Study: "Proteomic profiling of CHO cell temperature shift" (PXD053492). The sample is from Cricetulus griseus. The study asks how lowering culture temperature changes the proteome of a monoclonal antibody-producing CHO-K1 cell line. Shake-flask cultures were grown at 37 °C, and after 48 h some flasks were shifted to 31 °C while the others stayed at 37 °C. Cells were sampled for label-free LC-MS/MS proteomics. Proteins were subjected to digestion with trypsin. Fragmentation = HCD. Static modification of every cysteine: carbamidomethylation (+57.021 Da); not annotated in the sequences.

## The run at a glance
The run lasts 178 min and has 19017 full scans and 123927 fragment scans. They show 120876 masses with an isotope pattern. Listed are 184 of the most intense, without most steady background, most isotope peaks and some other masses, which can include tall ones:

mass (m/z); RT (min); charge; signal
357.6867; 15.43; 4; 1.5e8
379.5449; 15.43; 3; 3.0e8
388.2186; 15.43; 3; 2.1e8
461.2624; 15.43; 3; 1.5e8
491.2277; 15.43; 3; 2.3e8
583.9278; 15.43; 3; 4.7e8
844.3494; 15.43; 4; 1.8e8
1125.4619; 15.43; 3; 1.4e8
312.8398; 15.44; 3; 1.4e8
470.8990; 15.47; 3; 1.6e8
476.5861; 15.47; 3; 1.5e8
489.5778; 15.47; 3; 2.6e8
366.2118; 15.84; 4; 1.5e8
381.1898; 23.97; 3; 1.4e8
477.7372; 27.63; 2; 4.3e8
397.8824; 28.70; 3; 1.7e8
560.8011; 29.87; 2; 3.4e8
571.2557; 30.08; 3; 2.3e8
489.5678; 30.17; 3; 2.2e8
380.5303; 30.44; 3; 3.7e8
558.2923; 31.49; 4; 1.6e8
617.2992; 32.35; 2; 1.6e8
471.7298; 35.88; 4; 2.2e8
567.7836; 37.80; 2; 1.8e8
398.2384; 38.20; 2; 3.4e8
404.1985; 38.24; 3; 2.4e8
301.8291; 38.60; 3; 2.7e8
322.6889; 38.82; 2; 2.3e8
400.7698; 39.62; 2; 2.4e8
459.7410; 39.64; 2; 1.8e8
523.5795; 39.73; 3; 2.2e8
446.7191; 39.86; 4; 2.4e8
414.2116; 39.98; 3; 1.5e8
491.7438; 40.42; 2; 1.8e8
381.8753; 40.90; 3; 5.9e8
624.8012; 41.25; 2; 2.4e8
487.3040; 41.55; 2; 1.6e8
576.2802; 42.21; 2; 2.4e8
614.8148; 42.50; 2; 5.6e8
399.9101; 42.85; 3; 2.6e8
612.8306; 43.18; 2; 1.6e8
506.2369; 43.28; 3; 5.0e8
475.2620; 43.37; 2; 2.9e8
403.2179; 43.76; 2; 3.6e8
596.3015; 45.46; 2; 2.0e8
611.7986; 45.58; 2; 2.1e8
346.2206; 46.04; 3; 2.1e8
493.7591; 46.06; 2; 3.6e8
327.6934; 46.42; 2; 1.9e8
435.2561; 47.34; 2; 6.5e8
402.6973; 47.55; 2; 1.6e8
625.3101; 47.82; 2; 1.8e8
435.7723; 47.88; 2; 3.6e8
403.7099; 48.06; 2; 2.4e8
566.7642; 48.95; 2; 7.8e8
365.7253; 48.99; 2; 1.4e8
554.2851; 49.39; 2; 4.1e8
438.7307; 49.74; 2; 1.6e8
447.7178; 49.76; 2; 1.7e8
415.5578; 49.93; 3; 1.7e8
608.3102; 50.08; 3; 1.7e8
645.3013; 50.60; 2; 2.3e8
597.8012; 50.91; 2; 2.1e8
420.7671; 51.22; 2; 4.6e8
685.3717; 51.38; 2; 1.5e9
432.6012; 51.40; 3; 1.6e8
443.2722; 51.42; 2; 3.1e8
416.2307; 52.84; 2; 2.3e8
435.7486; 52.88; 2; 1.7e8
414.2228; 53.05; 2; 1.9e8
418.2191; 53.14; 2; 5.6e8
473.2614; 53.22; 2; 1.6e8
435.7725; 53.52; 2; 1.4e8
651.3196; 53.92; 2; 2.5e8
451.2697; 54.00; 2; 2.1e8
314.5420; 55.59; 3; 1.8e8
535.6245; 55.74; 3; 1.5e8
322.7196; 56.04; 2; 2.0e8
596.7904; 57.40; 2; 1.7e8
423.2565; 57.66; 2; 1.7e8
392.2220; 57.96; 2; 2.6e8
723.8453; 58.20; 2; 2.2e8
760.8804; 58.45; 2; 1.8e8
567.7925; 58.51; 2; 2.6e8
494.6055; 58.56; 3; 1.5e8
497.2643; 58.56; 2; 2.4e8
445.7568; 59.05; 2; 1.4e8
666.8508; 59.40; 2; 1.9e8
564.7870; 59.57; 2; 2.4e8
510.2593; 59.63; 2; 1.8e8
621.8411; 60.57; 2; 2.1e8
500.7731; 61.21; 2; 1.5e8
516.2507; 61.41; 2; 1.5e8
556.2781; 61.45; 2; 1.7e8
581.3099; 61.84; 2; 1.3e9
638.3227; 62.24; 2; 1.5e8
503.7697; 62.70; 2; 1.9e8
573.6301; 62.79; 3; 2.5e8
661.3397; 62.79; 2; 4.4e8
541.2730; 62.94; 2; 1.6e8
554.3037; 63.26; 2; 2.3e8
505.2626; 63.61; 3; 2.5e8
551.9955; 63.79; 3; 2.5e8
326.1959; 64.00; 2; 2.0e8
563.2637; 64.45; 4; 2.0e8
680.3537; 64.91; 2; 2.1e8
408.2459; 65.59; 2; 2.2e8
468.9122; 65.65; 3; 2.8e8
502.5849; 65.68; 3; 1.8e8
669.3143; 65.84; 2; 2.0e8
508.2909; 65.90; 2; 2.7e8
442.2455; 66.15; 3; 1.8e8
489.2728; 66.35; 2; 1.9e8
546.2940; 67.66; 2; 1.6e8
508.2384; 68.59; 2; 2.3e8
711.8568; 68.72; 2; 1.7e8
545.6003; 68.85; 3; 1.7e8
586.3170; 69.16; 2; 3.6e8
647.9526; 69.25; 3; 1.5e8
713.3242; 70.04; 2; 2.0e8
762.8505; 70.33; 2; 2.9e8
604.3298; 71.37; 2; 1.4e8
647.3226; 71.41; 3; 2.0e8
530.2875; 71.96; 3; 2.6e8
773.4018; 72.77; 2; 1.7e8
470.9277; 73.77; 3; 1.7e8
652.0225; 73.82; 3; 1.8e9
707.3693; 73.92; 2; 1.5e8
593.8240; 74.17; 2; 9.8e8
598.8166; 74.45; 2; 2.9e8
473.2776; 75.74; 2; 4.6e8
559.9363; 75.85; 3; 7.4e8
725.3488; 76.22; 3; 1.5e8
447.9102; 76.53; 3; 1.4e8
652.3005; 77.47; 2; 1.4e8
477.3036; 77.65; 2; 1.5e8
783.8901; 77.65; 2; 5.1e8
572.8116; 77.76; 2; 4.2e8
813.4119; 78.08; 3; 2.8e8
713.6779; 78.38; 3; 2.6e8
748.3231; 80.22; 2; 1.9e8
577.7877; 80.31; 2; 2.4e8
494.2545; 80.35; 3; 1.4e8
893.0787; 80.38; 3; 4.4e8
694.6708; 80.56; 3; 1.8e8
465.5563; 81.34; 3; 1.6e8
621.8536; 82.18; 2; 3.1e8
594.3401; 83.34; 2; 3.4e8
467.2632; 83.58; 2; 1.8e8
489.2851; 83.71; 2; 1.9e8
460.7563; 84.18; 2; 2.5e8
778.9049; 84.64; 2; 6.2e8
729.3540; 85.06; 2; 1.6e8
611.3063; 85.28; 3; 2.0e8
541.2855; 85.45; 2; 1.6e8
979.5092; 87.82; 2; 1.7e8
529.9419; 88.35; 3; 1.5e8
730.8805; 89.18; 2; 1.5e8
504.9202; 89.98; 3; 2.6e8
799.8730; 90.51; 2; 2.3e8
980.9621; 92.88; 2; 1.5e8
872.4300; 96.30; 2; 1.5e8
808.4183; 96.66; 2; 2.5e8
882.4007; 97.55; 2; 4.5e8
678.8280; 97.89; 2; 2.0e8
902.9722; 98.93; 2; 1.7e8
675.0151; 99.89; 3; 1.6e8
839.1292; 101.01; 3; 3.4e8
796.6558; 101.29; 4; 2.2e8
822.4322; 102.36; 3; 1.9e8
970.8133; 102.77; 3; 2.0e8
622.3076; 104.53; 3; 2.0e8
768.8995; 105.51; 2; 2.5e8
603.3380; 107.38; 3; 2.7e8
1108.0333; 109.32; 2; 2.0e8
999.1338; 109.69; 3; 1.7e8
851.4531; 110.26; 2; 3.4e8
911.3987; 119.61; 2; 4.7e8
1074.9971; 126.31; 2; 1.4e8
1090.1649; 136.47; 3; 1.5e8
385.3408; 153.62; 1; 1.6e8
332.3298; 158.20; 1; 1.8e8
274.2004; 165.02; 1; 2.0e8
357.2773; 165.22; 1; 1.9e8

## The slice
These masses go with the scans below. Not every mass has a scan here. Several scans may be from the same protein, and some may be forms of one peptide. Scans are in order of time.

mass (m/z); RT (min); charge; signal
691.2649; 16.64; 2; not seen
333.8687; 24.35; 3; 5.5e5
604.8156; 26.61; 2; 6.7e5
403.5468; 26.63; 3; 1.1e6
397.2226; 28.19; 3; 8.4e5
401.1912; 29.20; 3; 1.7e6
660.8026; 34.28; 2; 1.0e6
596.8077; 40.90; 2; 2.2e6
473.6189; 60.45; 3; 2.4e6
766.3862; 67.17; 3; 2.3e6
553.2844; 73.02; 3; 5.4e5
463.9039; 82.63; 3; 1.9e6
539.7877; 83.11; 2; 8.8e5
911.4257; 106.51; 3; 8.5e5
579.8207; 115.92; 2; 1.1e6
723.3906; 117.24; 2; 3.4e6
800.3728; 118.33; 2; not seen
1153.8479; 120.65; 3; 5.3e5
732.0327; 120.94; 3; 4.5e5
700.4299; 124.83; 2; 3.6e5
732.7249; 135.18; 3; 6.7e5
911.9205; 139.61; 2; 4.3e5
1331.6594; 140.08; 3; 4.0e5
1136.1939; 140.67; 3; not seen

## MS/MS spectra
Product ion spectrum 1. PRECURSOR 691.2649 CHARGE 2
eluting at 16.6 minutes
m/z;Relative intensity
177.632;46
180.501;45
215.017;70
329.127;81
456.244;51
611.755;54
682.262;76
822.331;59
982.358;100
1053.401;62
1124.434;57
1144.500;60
First choice: CPAACECSEAAR, high
Source protein: Trophoblast glycoprotein (Tpbg, A0A8C2LGN8)
Annotation: b3 = 329.127; precursor-H2O(2+) = 682.262; y7 = 822.331; y8 = 982.358; y9 = 1053.401; y10 = 1124.434

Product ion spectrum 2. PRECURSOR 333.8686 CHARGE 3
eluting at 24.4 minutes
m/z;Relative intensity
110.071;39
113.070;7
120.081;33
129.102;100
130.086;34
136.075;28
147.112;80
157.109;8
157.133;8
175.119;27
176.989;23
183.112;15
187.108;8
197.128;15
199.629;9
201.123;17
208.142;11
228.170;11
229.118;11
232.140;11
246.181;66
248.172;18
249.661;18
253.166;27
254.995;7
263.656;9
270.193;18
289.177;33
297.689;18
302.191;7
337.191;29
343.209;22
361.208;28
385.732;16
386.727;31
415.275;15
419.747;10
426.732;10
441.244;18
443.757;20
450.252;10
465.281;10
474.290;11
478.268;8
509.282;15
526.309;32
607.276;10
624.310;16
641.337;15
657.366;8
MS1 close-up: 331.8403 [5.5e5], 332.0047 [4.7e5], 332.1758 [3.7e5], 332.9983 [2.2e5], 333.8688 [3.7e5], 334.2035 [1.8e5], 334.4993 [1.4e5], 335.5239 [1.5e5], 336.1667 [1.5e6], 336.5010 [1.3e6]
First choice: LRQQIDVK, very high
Source protein: HBS1-like protein (Hbs1l, A0A8C2N341)
Annotation: y1-H2O = 129.102; y1-NH3 = 130.086; y1 = 147.112; b3(2+) = 199.629; y2-H2O = 228.170; y2 = 246.181; b2-NH3 = 253.166; b4(2+) = 263.656; b2 = 270.193; y3 = 361.208; y7(2+) = 443.757; y4 = 474.290; b4-NH3 = 509.282; b4 = 526.309

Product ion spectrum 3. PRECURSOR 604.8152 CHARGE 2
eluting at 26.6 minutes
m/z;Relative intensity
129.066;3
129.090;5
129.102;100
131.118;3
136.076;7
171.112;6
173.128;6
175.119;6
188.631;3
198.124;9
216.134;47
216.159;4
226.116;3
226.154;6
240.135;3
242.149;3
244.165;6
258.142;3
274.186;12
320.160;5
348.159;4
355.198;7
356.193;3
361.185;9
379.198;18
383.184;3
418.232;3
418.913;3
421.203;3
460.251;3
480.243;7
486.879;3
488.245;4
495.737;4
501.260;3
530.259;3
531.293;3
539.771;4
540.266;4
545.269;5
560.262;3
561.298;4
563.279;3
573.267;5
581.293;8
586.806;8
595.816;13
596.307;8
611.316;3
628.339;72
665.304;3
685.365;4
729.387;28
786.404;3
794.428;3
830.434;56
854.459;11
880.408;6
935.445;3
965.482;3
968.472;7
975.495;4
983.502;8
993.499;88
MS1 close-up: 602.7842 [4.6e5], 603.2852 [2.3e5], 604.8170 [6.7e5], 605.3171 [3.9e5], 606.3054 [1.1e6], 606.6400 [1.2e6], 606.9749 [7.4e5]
First choice: SKYTTPAGEVR, very high
Source protein: Importin subunit beta-1 (H671_7g18578, A0A061HXH9)
Annotation: int(AG) = 129.066; imm. Y = 136.076; y1 = 175.119; b2-H2O = 198.124; b2 = 216.134; y2 = 274.186; y7-H2O(2+) = 356.193; b3-H2O = 361.185; b3 = 379.198; y4 = 460.251; b4 = 480.243; y9-H2O(2+) = 488.245; y5 = 531.293; y10(2+) = 561.298; b5-H2O = 563.279; b5 = 581.293; precursor-H2O(2+) = 595.816; precursor-NH3(2+) = 596.307; y6-NH3 = 611.316; y6 = 628.339; y7 = 729.387; y8 = 830.434; b9 = 935.445; y9-H2O = 975.495; y9 = 993.499

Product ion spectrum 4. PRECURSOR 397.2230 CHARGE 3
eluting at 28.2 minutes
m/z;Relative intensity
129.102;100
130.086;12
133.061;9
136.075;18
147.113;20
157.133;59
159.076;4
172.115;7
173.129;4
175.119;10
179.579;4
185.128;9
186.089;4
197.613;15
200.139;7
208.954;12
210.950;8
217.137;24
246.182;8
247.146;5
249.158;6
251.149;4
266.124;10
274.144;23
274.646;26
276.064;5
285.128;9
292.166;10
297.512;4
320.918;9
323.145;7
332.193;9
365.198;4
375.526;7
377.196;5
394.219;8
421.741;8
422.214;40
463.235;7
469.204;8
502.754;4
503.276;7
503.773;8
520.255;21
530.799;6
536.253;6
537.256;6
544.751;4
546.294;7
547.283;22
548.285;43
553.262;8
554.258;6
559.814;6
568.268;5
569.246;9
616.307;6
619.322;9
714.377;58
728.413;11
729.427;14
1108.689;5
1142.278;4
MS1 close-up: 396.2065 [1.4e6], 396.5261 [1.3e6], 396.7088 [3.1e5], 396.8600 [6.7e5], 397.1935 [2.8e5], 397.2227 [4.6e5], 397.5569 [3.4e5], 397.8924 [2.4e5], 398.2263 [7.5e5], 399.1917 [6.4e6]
First choice: ALYKPNQEVK, very high
Source protein: CD109 antigen (H671_4g11682, A0A061I994)
Annotation: y1-H2O = 129.102; y1-NH3 = 130.086; imm. Y = 136.075; y1 = 147.113; a2 = 157.133; b2 = 185.128; y2 = 246.182; y7(2+) = 421.741; int(PNQE) = 469.204; y4 = 503.276; y9(2+) = 559.814; int(PNQEV) = 568.268; y6 = 714.377

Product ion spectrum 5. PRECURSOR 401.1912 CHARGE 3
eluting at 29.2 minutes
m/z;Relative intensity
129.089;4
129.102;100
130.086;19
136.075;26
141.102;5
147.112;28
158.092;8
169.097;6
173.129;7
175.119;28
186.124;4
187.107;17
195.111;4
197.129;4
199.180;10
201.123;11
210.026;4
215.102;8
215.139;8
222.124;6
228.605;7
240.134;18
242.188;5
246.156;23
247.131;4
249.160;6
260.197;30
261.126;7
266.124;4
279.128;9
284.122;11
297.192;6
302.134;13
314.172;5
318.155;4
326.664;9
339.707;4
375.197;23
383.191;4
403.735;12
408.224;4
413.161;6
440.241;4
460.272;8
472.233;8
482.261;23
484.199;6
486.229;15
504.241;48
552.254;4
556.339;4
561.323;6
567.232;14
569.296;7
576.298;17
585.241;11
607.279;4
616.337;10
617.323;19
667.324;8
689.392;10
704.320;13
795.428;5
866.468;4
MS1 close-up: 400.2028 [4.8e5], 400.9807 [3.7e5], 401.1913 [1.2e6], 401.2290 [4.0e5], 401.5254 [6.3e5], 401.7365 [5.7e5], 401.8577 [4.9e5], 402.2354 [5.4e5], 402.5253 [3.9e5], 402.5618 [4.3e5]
First choice: AGHM[+15.9949]ATLEEAR, very high
Source protein: Importin subunit beta-1 (H671_7g18578, A0A061HXH9)
Annotation: y1-NH3 = 158.092; y1 = 175.119; y2 = 246.156; b3 = 266.124; b6-H2O(2+) = 284.122; y3 = 375.197; b4 = 413.161; b5 = 484.199; y4-H2O = 486.229; y4 = 504.241; b6-H2O = 567.232; b6 = 585.241; y5 = 617.323

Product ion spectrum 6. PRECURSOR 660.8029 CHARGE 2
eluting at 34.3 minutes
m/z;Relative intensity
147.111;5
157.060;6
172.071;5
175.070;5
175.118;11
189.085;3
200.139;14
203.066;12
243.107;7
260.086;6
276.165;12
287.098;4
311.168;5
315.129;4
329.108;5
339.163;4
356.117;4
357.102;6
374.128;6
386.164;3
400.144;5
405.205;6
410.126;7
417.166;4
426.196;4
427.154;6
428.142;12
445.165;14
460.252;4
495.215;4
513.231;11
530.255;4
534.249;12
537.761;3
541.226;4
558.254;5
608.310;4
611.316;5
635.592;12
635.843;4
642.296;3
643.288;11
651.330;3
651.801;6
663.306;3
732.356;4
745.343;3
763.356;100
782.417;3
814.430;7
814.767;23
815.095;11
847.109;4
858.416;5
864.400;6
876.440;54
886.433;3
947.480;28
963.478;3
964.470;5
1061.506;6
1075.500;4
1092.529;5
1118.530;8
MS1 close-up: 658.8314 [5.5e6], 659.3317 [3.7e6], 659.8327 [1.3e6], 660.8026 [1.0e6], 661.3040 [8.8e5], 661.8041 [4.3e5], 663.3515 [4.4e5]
First choice: SDGNALTQEETR, very high
Source protein: CD109 antigen (H671_4g11682, A0A061I994)
Annotation: int(GN) = 172.071; a2 = 175.070; y1 = 175.118; b2 = 203.066; int(GNA) = 243.107; b3 = 260.086; y2 = 276.165; int(DGN) = 287.098; b4-H2O = 356.117; b4-NH3 = 357.102; b4 = 374.128; y3 = 405.205; b5-H2O = 427.154; b5-NH3 = 428.142; b5 = 445.165; a6 = 530.255; y4 = 534.249; b6-NH3 = 541.226; b6 = 558.254; precursor-H2O(2+) = 651.801; y6-H2O = 745.343; y6 = 763.356; y7-H2O = 858.416; y7 = 876.440; y8 = 947.480; y9 = 1061.506; y10 = 1118.530

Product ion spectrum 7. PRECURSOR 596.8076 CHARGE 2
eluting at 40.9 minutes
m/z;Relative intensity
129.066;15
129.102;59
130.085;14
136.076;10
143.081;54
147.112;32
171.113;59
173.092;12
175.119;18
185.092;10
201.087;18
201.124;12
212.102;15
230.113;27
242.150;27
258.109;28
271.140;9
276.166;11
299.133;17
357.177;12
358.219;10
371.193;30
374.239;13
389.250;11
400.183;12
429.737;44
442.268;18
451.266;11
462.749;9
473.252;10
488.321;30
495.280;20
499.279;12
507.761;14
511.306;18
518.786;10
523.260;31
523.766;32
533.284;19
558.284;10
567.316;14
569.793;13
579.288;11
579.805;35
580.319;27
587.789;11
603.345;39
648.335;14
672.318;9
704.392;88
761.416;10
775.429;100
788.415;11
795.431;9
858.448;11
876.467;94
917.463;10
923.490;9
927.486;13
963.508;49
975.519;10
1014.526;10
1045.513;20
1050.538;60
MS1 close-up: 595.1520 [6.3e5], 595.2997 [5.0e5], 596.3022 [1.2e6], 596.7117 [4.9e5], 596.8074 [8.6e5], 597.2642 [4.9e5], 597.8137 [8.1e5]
First choice: AASSTATDVITR, very high
Source protein: CD109 antigen (H671_4g11682, A0A061I994)
Annotation: b2 = 143.081; int(TA) = 173.092; y1 = 175.119; b3-H2O = 212.102; b3 = 230.113; y2 = 276.166; b4-H2O = 299.133; y3 = 389.250; b5-H2O = 400.183; y8-H2O(2+) = 429.737; y9-H2O(2+) = 473.252; y4 = 488.321; y5 = 603.345; y6 = 704.392; y7 = 775.429; b10 = 917.463; y9 = 963.508; y10 = 1050.538

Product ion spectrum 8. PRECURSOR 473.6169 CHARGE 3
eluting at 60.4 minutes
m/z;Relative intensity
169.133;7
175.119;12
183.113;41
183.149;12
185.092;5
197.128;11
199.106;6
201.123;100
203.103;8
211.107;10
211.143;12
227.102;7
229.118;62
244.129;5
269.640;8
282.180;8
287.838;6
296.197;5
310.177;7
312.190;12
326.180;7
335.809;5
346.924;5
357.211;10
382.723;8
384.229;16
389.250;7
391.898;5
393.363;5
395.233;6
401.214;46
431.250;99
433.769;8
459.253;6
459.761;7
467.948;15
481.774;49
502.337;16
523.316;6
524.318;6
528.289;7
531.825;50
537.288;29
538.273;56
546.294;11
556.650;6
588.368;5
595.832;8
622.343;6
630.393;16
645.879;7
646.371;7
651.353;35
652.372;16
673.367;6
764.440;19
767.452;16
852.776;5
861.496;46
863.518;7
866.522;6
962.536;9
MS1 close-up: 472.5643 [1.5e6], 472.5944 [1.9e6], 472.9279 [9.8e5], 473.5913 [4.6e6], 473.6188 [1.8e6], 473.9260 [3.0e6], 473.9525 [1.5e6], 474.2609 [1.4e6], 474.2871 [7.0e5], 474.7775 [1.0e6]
First choice: KDIPVVHQLLTR, very high
Source protein: Glycylpeptide N-tetradecanoyltransferase (Nmt1, A0A8C2MNF6)
Annotation: y1 = 175.119; b2-NH3 = 227.102; b2 = 244.129; b3 = 357.211; y6(2+) = 384.229; y3 = 389.250; b7(2+) = 395.233; y7(2+) = 433.769; precursor-NH3(3+) = 467.948; y4 = 502.337; y9-NH3(2+) = 523.316; y9(2+) = 531.825; y10(2+) = 588.368; y5 = 630.393; y11(2+) = 645.879; y6 = 767.452; y7 = 866.522
Likely co-fragmented peptide: EVVETPLLHPER (3+, m/z 473.59): b2 = 229.118; y3 = 401.214; y4 = 538.273; y5 = 651.353; y6 = 764.440; y7 = 861.496; y8 = 962.536

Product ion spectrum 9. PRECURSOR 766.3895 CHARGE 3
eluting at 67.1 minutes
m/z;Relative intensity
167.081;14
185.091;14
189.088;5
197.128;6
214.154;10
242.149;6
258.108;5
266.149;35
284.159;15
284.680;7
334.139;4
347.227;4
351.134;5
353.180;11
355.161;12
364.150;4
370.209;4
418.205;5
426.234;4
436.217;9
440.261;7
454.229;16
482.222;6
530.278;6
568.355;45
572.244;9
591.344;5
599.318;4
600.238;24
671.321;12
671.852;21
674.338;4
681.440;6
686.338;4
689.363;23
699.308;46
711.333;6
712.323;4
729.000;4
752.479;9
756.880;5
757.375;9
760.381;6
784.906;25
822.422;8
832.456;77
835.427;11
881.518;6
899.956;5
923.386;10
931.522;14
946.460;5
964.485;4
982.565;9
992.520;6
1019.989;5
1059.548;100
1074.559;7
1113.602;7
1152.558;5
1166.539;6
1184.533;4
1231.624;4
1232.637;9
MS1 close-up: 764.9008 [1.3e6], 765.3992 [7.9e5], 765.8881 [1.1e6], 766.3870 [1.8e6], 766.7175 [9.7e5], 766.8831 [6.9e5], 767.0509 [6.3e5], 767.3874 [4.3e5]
First choice: QLQEETPSDGVMTEALPPARK, high
Source protein: NADH dehydrogenase [ubiquinone] 1 beta subcomplex subunit 9 (LOC113830680, A0A9J7JYH3)
Annotation: a2 = 214.154; b2 = 242.149; int(PPA) = 266.149; y5(2+) = 284.680; b3-NH3 = 353.180; b3 = 370.209; b4-NH3 = 482.222; y5 = 568.355; y6 = 681.440; b6-H2O = 711.333; b6-NH3 = 712.323; y7 = 752.479; precursor-H2O(3+) = 760.381; y15(2+) = 784.906; y16(2+) = 835.427; y8 = 881.518; y17(2+) = 899.956; y18(2+) = 964.485; y9 = 982.565; y19-NH3(2+) = 1019.989; y10 = 1113.602; b11-H2O = 1166.539; b11 = 1184.533

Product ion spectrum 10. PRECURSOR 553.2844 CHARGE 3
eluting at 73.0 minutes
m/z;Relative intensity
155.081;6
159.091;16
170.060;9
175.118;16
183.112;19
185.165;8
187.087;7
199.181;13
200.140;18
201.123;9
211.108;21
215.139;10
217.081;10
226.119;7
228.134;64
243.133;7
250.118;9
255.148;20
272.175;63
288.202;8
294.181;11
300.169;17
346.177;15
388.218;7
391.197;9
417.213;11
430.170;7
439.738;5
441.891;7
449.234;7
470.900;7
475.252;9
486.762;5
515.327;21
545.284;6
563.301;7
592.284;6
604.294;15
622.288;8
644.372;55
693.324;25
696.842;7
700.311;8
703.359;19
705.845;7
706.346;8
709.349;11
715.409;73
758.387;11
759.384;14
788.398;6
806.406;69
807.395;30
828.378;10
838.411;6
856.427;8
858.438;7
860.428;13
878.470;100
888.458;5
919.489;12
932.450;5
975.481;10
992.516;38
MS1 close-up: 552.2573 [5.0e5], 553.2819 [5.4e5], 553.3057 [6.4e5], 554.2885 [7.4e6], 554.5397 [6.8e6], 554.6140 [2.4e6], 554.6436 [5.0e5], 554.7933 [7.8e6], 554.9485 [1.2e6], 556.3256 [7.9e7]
First choice: EHIIDTFVVESPSGK, high
Source protein: a variant or close relative of Glycylpeptide N-tetradecanoyltransferase (Nmt1, A0A8C2MNF6)
Annotation: b6-H2O(2+) = 346.177; y4 = 388.218; y5 = 475.252; y6 = 604.294; y7 = 703.359; b6 = 709.349; b7-H2O = 838.411; b7 = 856.427
Likely co-fragmented peptide: WIIATENMK (2+, m/z 553.29): b2 = 300.169; y5 = 622.288; y6 = 693.324; y7 = 806.406; y8 = 919.489

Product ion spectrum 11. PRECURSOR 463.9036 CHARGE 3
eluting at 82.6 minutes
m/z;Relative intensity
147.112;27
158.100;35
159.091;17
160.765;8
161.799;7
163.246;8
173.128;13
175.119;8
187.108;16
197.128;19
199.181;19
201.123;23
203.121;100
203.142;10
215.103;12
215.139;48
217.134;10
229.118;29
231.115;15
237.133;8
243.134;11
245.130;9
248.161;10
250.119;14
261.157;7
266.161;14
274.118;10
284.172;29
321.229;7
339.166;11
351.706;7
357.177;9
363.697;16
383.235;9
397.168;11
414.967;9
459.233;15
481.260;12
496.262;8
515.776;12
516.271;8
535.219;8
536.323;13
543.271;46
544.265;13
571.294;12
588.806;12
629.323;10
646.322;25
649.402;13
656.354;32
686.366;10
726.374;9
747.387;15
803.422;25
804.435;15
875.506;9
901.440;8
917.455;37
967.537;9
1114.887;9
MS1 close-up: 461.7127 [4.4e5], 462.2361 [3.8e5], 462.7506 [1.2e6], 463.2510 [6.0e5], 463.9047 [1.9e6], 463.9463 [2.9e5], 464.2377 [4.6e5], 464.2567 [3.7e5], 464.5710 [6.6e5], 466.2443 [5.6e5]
First choice: MVEINFLCVHK, very high
Source protein: Glycylpeptide N-tetradecanoyltransferase (Nmt1, A0A8C2MNF6)
Annotation: y1 = 147.112; a2 = 203.121; b2 = 231.115; y2-H2O = 266.161; y2 = 284.172; int(EIN-H2O) = 339.166; int(EIN) = 357.177; y3 = 383.235; y7(2+) = 459.233; y8(2+) = 515.776; y4 = 543.271; y9-H2O(2+) = 571.294; y5 = 656.354; y6 = 803.422; y7 = 917.455

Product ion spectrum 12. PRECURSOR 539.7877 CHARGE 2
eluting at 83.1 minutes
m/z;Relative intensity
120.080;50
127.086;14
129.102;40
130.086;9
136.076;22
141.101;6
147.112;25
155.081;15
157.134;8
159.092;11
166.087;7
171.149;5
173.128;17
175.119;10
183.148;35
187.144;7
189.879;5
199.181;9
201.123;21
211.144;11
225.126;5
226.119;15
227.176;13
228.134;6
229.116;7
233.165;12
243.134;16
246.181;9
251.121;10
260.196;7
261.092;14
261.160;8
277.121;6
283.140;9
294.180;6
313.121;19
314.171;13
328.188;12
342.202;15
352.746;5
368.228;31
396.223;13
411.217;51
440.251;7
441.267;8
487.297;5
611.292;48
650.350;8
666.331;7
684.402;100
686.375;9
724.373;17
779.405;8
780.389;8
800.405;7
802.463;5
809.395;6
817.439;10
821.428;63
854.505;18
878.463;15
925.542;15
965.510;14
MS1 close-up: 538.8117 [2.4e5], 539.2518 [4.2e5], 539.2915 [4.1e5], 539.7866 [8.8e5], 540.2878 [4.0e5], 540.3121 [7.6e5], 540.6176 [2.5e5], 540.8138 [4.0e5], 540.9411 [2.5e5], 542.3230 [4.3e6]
First choice: LSVEGFALDK, high
Source protein: Importin subunit beta-1 (H671_7g18578, A0A061HXH9)
Annotation: imm. F = 120.080; y1-H2O = 129.102; y1-NH3 = 130.086; y1 = 147.112; a2 = 173.128; b2 = 201.123; b4-H2O = 411.217; y6 = 650.350; y7 = 779.405; b8 = 817.439; y8 = 878.463
Likely co-fragmented peptide: GPAGLPADLLR (2+, m/z 540.31): b2 = 155.081; y1 = 175.119; b3 = 226.119; b4 = 283.140; b5 = 396.223; y6 = 684.402; y8 = 854.505; y9 = 925.542

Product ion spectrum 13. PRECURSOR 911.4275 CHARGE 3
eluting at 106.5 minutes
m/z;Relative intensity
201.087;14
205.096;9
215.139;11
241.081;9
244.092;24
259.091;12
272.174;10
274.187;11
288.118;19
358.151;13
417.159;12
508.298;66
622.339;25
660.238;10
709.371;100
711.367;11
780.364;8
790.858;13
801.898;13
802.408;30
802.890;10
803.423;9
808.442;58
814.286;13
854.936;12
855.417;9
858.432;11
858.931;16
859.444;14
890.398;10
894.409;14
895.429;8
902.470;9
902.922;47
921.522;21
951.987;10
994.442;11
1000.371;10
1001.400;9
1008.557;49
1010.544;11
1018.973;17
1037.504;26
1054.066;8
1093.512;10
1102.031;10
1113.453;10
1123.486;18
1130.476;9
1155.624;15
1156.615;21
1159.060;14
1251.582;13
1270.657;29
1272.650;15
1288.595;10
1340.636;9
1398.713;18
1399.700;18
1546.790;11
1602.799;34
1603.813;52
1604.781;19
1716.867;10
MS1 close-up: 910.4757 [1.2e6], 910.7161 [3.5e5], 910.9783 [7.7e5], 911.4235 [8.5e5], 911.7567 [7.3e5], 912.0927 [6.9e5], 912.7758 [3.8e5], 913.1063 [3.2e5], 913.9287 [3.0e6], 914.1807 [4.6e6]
First choice: SAEENEGNWIGFQDFSLVSNPHVR, very high
Source protein: CD109 antigen (H671_4g11682, A0A061I994)
Annotation: int(AE) = 201.087; int(GF) = 205.096; int(EE-H2O) = 241.081; int(EN) = 244.092; int(EE) = 259.091; y2 = 274.187; b3 = 288.118; int(GNW) = 358.151; b4 = 417.159; y4 = 508.298; y5 = 622.339; b6 = 660.238; y6 = 709.371; y14(2+) = 801.898; y7 = 808.442; b8-NH3 = 814.286; y8 = 921.522; b9-NH3 = 1000.371; y9 = 1008.557; b10-NH3 = 1113.453; b10 = 1130.476; y10 = 1155.624; y11 = 1270.657; y12 = 1398.713; y14 = 1602.799; y14 iso1 = 1603.813

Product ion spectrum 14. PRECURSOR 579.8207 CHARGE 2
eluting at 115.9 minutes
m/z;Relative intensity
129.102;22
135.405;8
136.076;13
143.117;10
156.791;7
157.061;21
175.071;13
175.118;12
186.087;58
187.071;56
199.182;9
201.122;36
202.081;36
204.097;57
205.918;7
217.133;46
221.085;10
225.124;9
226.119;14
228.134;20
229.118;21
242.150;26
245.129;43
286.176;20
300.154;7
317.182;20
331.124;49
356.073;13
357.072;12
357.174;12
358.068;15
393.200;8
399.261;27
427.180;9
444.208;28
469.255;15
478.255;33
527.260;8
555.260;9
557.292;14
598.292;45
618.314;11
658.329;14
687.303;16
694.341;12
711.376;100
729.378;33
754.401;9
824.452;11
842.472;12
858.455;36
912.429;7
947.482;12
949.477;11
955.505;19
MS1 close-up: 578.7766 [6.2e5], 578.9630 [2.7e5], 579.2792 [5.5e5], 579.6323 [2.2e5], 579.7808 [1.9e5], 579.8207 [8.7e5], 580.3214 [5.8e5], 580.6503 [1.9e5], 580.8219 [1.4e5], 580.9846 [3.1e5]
First choice: SNEILTAIIQG, very high
Source protein: Importin subunit beta-1 (H671_7g18578, A0A061HXH9)
Annotation: y2-H2O = 186.087; y2-NH3 = 187.071; b2 = 202.081; y2 = 204.097; int(LTA) = 286.176; y3-NH3 = 300.154; y3 = 317.182; b3 = 331.124; int(NEI) = 357.174; int(ILTA) = 399.261; b4-NH3 = 427.180; b4 = 444.208; b5 = 557.292; b7 = 729.378; b8-H2O = 824.452

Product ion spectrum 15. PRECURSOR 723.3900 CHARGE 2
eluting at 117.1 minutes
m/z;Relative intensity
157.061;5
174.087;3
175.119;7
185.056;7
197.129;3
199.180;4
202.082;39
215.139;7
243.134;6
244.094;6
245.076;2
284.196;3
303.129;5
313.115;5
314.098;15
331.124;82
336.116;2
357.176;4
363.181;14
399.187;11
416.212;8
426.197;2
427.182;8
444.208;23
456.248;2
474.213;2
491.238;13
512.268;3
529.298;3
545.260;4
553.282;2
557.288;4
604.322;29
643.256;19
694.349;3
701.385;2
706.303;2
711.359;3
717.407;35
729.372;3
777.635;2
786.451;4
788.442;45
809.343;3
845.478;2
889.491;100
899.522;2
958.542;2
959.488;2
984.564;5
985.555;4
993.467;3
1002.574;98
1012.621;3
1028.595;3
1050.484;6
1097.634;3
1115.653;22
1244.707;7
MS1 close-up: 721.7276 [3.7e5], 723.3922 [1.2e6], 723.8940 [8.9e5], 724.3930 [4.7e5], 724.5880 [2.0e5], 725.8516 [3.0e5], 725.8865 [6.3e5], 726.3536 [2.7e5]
Compared with scan 14, this peptide measures about 287.14 Da heavier. Shared peaks include scan 14's b2, b3, b4, b5 and b7. Moved by the same mass: that scan's y2 to 491.238 (y4 here), y3 to 604.322 (y5 here).
First choice: SNEILTAIIQGMR, very high
Source protein: Importin subunit beta-1 (H671_7g18578, A0A061HXH9)
Annotation: a2 = 174.087; y1 = 175.119; b2-NH3 = 185.056; int(LT-H2O) = 197.129; b2 = 202.082; int(LT) = 215.139; int(EI) = 243.134; int(NE) = 244.094; a3 = 303.129; b3-H2O = 313.115; b3-NH3 = 314.098; b3 = 331.124; int(NEI) = 357.176; y3 = 363.181; a4 = 416.212; b4-H2O = 426.197; b4-NH3 = 427.182; b4 = 444.208; y4-NH3 = 474.213; y4 = 491.238; a5 = 529.298; b5 = 557.288; y5 = 604.322; a7 = 701.385; b7-H2O = 711.359; y6 = 717.407; b7 = 729.372; y7 = 788.442; y8 = 889.491; y9-H2O = 984.564; y9-NH3 = 985.555; y9 = 1002.574; y10 = 1115.653; y11 = 1244.707

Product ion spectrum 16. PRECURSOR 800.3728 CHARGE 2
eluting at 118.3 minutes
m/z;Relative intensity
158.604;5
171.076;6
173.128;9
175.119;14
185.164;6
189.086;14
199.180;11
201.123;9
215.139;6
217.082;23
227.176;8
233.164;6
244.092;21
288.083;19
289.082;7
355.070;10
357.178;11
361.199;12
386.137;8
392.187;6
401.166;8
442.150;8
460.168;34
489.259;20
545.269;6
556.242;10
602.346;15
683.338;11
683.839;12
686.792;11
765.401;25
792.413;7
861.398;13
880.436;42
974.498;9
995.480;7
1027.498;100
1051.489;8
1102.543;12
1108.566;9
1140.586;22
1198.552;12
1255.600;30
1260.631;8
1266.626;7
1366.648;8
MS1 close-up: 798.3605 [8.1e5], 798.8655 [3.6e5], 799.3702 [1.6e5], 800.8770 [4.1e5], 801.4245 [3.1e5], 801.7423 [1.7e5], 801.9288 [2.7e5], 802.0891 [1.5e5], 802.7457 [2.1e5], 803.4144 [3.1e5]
First choice: SEQDIFDYIQWR, very high
Source protein: DNA polymerase (Polb, G3HHH7)
Annotation: y1 = 175.119; a2 = 189.086; b2 = 217.082; int(QD) = 244.092; int(QDI) = 357.178; y2 = 361.199; b4-H2O = 442.150; b4 = 460.168; y3 = 489.259; y4 = 602.346; y10-H2O(2+) = 683.338; y10-H2O(2+) iso1 = 683.839; y5 = 765.401; y6 = 880.436; y7 = 1027.498; y8 = 1140.586; y9 = 1255.600; y10-NH3 = 1366.648

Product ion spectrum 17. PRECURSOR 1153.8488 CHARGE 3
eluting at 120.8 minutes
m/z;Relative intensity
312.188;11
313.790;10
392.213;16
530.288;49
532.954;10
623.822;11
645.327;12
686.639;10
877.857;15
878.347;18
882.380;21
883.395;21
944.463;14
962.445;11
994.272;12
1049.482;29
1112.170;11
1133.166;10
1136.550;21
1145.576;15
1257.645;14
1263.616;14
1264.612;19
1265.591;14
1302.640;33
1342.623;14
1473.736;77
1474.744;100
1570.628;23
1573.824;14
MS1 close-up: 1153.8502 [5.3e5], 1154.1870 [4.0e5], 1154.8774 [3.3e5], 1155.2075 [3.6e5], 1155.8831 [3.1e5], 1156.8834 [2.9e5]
First choice: FCASGPYVGEDCPQWMVPITISTSEDPSQAK isolated at M+2, low
Source protein: Importin subunit beta-1 (H671_7g18578, A0A061HXH9), if the peptide is right
Annotation: y5 = 530.288; y6 = 645.327; b8 = 882.380; y9 = 962.445; y10 = 1049.482; y12 = 1263.616; y12 iso1 = 1264.612; y14 = 1473.736; y14 iso1 = 1474.744

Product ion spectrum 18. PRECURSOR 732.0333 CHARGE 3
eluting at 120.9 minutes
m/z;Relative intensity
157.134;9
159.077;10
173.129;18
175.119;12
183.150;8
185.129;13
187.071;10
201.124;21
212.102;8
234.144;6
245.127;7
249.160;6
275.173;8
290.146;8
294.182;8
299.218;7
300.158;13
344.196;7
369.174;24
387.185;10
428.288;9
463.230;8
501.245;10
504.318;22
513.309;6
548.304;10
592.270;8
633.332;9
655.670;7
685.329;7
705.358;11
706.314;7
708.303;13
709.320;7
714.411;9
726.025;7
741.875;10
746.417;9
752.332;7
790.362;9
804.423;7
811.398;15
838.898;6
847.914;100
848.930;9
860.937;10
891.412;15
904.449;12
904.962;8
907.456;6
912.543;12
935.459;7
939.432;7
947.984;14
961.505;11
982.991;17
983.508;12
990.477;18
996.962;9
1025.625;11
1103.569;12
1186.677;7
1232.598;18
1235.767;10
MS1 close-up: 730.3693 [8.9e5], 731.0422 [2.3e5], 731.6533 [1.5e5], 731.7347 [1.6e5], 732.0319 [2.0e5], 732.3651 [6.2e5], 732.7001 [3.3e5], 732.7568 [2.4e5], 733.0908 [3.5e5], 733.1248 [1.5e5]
First choice: ADLSIPDLHEIVTEELEDR, very high
Source protein: Ral GTPase-activating protein subunit beta (Ralgapb, A0A9J7G5Q4)
Annotation: a2 = 159.077; int(LS-CO) = 173.129; y1 = 175.119; b2 = 187.071; int(LS) = 201.124; y2 = 290.146; b3 = 300.158; b4-H2O = 369.174; b4 = 387.185; int(PDLH) = 463.230; int(PDLHE) = 592.270; y11(2+) = 685.329; int(PDLHEI) = 705.358; precursor-H2O(3+) = 726.025; y12(2+) = 741.875; y6 = 790.362; y14-H2O(2+) = 838.898; y14(2+) = 847.914; y7 = 891.412; y15(2+) = 904.449; y16(2+) = 947.984; y8 = 990.477; y9 = 1103.569; y10 = 1232.598
Likely co-fragmented peptide: SREIFLSQPILLELEAPLK (3+, m/z 732.76): y4 = 428.288; b5 = 633.332; b6 = 746.417; y8 = 912.543; b8 = 961.505; y9 = 1025.625; y11 = 1235.767

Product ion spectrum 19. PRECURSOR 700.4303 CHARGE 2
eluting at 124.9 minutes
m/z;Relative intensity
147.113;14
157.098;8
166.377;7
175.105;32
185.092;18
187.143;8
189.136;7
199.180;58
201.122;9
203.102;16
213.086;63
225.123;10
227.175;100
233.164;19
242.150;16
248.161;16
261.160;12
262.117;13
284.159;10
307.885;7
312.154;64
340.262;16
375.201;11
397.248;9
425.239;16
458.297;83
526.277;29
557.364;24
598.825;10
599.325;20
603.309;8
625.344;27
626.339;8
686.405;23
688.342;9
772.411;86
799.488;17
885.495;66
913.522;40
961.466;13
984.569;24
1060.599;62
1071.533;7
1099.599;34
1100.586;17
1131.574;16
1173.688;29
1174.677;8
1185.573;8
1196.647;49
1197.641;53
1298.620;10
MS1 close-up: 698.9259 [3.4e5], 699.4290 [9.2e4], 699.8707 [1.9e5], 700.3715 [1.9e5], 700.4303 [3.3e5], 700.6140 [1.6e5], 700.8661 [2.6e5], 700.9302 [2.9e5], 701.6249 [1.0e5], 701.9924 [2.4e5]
First choice: ILIFNIEVPITK, very high
Source protein: HBS1-like protein (Hbs1l, A0A8C2N341)
Annotation: y1 = 147.113; a2 = 199.180; b2 = 227.175; y2 = 248.161; b3 = 340.262; int(IFN) = 375.201; y4 = 458.297; y5 = 557.364; y6 = 686.405; y7 = 799.488; y8 = 913.522; y9 = 1060.599; y10 = 1173.688
Likely co-fragmented peptide: TTPDVIFVFGFR (2+, m/z 699.87): b2 = 203.102; y4 = 526.277; y5 = 625.344; y6 = 772.411; y7 = 885.495; y8 = 984.569; y9 = 1099.599; y10 = 1196.647

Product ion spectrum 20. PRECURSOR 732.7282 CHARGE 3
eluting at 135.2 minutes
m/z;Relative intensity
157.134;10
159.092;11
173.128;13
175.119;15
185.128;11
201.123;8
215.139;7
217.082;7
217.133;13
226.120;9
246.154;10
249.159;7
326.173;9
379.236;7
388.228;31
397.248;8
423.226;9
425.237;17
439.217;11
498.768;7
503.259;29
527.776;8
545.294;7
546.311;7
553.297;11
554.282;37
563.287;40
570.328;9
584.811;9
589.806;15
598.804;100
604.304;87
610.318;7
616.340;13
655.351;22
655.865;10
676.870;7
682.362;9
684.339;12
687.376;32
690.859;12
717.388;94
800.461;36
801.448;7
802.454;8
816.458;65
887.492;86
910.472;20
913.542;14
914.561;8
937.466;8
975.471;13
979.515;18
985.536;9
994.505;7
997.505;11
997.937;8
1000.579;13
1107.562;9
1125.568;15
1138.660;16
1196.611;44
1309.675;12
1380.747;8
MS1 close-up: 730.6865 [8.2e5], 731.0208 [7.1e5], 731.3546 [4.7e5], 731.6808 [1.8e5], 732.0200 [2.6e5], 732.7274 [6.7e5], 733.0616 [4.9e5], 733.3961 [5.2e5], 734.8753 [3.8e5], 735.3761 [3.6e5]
First choice: AAELFHQLSQALAVLTDAAAR, very high
Source protein: DnaJ homolog subfamily C member 17 (Dnajc17, G3HYR8)
Annotation: int(AL-CO) = 157.134; int(LS-CO) = 173.128; y1 = 175.119; int(AL) = 185.128; int(LS) = 201.123; int(LT) = 215.139; int(TD) = 217.082; y2 = 246.154; y4 = 388.228; y5 = 503.259; b10-H2O(2+) = 554.282; b10(2+) = 563.287; b11-H2O(2+) = 589.806; b11(2+) = 598.804; y6 = 604.304; b12(2+) = 655.351; b13-NH3(2+) = 682.362; b13(2+) = 690.859; y7 = 717.388; y8 = 816.458; y9 = 887.492; b8 = 910.472; b9-H2O = 979.515; b9 = 997.505; y10 = 1000.579; b10-H2O = 1107.562; b10 = 1125.568; b11 = 1196.611; b12 = 1309.675; b13 = 1380.747

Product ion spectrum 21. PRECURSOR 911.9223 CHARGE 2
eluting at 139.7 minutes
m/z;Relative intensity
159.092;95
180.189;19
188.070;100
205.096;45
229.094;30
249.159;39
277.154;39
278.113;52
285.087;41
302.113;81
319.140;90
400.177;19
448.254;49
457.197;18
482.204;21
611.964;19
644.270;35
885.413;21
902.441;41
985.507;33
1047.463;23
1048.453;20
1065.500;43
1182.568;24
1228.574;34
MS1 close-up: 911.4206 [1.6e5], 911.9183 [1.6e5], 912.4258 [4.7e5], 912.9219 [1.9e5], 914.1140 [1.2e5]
First choice: FGIGDGNLQYYLYNW, high
Source protein: Glycylpeptide N-tetradecanoyltransferase (Nmt1, A0A8C2MNF6)
Annotation: imm. W = 159.092; b2 = 205.096; int(YL-CO) = 249.159; int(YL) = 277.154; int(YN) = 278.113; y2-NH3 = 302.113; y2 = 319.140; y3 = 482.204; b7-NH3 = 644.270; b9-NH3 = 885.413; b9 = 902.441; b10 = 1065.500; b11 = 1228.574

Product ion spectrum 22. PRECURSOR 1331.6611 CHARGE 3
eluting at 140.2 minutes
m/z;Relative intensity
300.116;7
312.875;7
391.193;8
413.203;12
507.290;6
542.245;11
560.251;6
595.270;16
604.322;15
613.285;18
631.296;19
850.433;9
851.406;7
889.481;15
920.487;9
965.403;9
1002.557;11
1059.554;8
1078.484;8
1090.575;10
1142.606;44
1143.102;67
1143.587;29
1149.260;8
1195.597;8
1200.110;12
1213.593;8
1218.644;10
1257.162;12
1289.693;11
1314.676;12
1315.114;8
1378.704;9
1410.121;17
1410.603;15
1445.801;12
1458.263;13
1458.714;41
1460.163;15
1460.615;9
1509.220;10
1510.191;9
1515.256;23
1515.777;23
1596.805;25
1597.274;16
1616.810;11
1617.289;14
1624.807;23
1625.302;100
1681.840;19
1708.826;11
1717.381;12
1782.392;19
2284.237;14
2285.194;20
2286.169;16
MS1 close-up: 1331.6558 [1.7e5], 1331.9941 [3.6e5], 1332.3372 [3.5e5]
First choice: ESTLEAIGYICQDIDPEQLQ[+0.9840]DKSNEILTAIIQGMR, low; ESTLEAIGYICQDIDPEQ[+0.9840]LQDKSNEILTAIIQGMR, very low; ESTLEAIGYICQDIDPEQLQDKSN[+0.9840]EILTAIIQGMR, very low
Positional isomers that this scan does not fully resolve.
Source protein: Importin subunit beta-1 (H671_7g18578, A0A061HXH9)
Annotation for the leading candidate: b3-H2O = 300.116; b4-H2O = 413.203; b5-H2O = 542.245; b5 = 560.251; y5 = 604.322; b6-H2O = 613.285; b6 = 631.296; y8 = 889.481; b10-H2O = 1059.554; y20(2+) = 1143.102; y22(2+) = 1257.162; y23(2+) = 1314.676; y24(2+) = 1378.704; y13 = 1445.801; y25(2+) = 1458.714; y26(2+) = 1515.256; y27(2+) = 1596.805; y28-NH3(2+) = 1616.810; y28(2+) = 1625.302; y29(2+) = 1681.840; y30-NH3(2+) = 1708.826; y30(2+) = 1717.381; y20 = 2285.194

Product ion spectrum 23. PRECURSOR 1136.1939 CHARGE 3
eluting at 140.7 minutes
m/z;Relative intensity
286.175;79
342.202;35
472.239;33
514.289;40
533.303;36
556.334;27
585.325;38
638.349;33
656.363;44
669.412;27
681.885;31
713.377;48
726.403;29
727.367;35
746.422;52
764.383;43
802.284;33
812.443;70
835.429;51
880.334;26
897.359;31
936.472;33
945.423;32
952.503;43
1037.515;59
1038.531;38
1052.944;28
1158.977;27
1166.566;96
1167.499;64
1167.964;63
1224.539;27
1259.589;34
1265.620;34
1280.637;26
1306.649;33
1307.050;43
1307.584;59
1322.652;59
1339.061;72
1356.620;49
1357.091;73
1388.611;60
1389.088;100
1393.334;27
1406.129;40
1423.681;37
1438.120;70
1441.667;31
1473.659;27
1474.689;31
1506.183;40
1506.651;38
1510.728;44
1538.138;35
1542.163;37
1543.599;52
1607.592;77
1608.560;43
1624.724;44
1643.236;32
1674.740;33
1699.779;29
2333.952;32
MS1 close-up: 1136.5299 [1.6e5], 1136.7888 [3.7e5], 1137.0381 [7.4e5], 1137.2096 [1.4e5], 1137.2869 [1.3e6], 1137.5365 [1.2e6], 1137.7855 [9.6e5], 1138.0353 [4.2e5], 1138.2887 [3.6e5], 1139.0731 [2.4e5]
First choice: YDDIENFPLSDLMTEISTGVETTANSSTSLR, high
Source protein: Ral GTPase-activating protein subunit beta (Ralgapb, A0A9J7G5Q4)
Annotation: y7 = 764.383; y8 = 835.429; b7-NH3 = 880.334; b7 = 897.359; y9 = 936.472; y10 = 1037.515; y11 = 1166.566; y12 = 1265.620; y13 = 1322.652; y14 = 1423.681; y27-H2O(2+) = 1441.667; y15 = 1510.728

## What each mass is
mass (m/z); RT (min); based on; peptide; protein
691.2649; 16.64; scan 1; CPAACECSEAAR; Tpbg
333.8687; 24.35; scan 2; LRQQIDVK; Hbs1l
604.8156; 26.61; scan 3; SKYTTPAGEVR; Importin subunit beta-1 (A0A061HXH9)
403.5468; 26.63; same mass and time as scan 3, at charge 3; SKYTTPAGEVR; Importin subunit beta-1 (A0A061HXH9)
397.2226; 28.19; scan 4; ALYKPNQEVK; CD109 antigen (A0A061I994)
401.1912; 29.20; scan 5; AGHM[+15.9949]ATLEEAR; Importin subunit beta-1 (A0A061HXH9)
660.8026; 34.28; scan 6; SDGNALTQEETR; CD109 antigen (A0A061I994)
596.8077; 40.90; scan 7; AASSTATDVITR; CD109 antigen (A0A061I994)
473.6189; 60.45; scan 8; KDIPVVHQLLTR; Nmt1
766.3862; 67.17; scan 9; QLQEETPSDGVMTEALPPARK; NADH dehydrogenase [ubiquinone] 1 beta subcomplex subunit 9 (A0A9J7JYH3)
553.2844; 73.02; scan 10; EHIIDTFVVESPSGK; a variant or close relative of Nmt1
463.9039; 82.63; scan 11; MVEINFLCVHK; Nmt1
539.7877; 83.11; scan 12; LSVEGFALDK; Importin subunit beta-1 (A0A061HXH9)
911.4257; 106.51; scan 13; SAEENEGNWIGFQDFSLVSNPHVR; CD109 antigen (A0A061I994)
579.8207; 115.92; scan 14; SNEILTAIIQG; Importin subunit beta-1 (A0A061HXH9)
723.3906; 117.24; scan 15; SNEILTAIIQGMR; Importin subunit beta-1 (A0A061HXH9)
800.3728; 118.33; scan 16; SEQDIFDYIQWR; Polb
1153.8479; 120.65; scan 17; FCASGPYVGEDCPQWMVPITISTSEDPSQAK isolated at M+2 (uncertain); Importin subunit beta-1 (A0A061HXH9), if the peptide is right
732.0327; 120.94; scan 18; ADLSIPDLHEIVTEELEDR; Ralgapb
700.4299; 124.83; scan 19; ILIFNIEVPITK; Hbs1l
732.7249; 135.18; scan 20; AAELFHQLSQALAVLTDAAAR; Dnajc17
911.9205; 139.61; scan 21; FGIGDGNLQYYLYNW; Nmt1
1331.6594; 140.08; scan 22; ESTLEAIGYICQDIDPEQLQ[+0.9840]DKSNEILTAIIQGMR (site uncertain); Importin subunit beta-1 (A0A061HXH9)
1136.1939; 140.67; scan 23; YDDIENFPLSDLMTEISTGVETTANSSTSLR; Ralgapb

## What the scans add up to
- Scans 2 and 19: 2 peptides of HBS1-like protein (Hbs1l, A0A8C2N341). These scans cover residues 239-246 and 583-594 of its 682 residues.
- Scans 3, 5, 12, 14, 15 and 22: 6 peptides of Importin subunit beta-1 (H671_7g18578, A0A061HXH9). These scans cover residues 132-142, 629-639, 767-776 and 897-931 of its 1580 residues. Scan 17 may belong here too.
- Scans 4, 6, 7 and 13: 4 peptides of CD109 antigen (H671_4g11682, A0A061I994). These scans cover residues 133-142, 370-381, 659-682 and 831-842 of its 1503 residues.
- Scans 8, 10, 11 and 21: 4 peptides of Glycylpeptide N-tetradecanoyltransferase (Nmt1, A0A8C2MNF6) or of its close relatives.
- Scans 18 and 23: 2 peptides of Ral GTPase-activating protein subunit beta (Ralgapb, A0A9J7G5Q4). These scans cover residues 1048-1066 and 1360-1390 of its 1503 residues.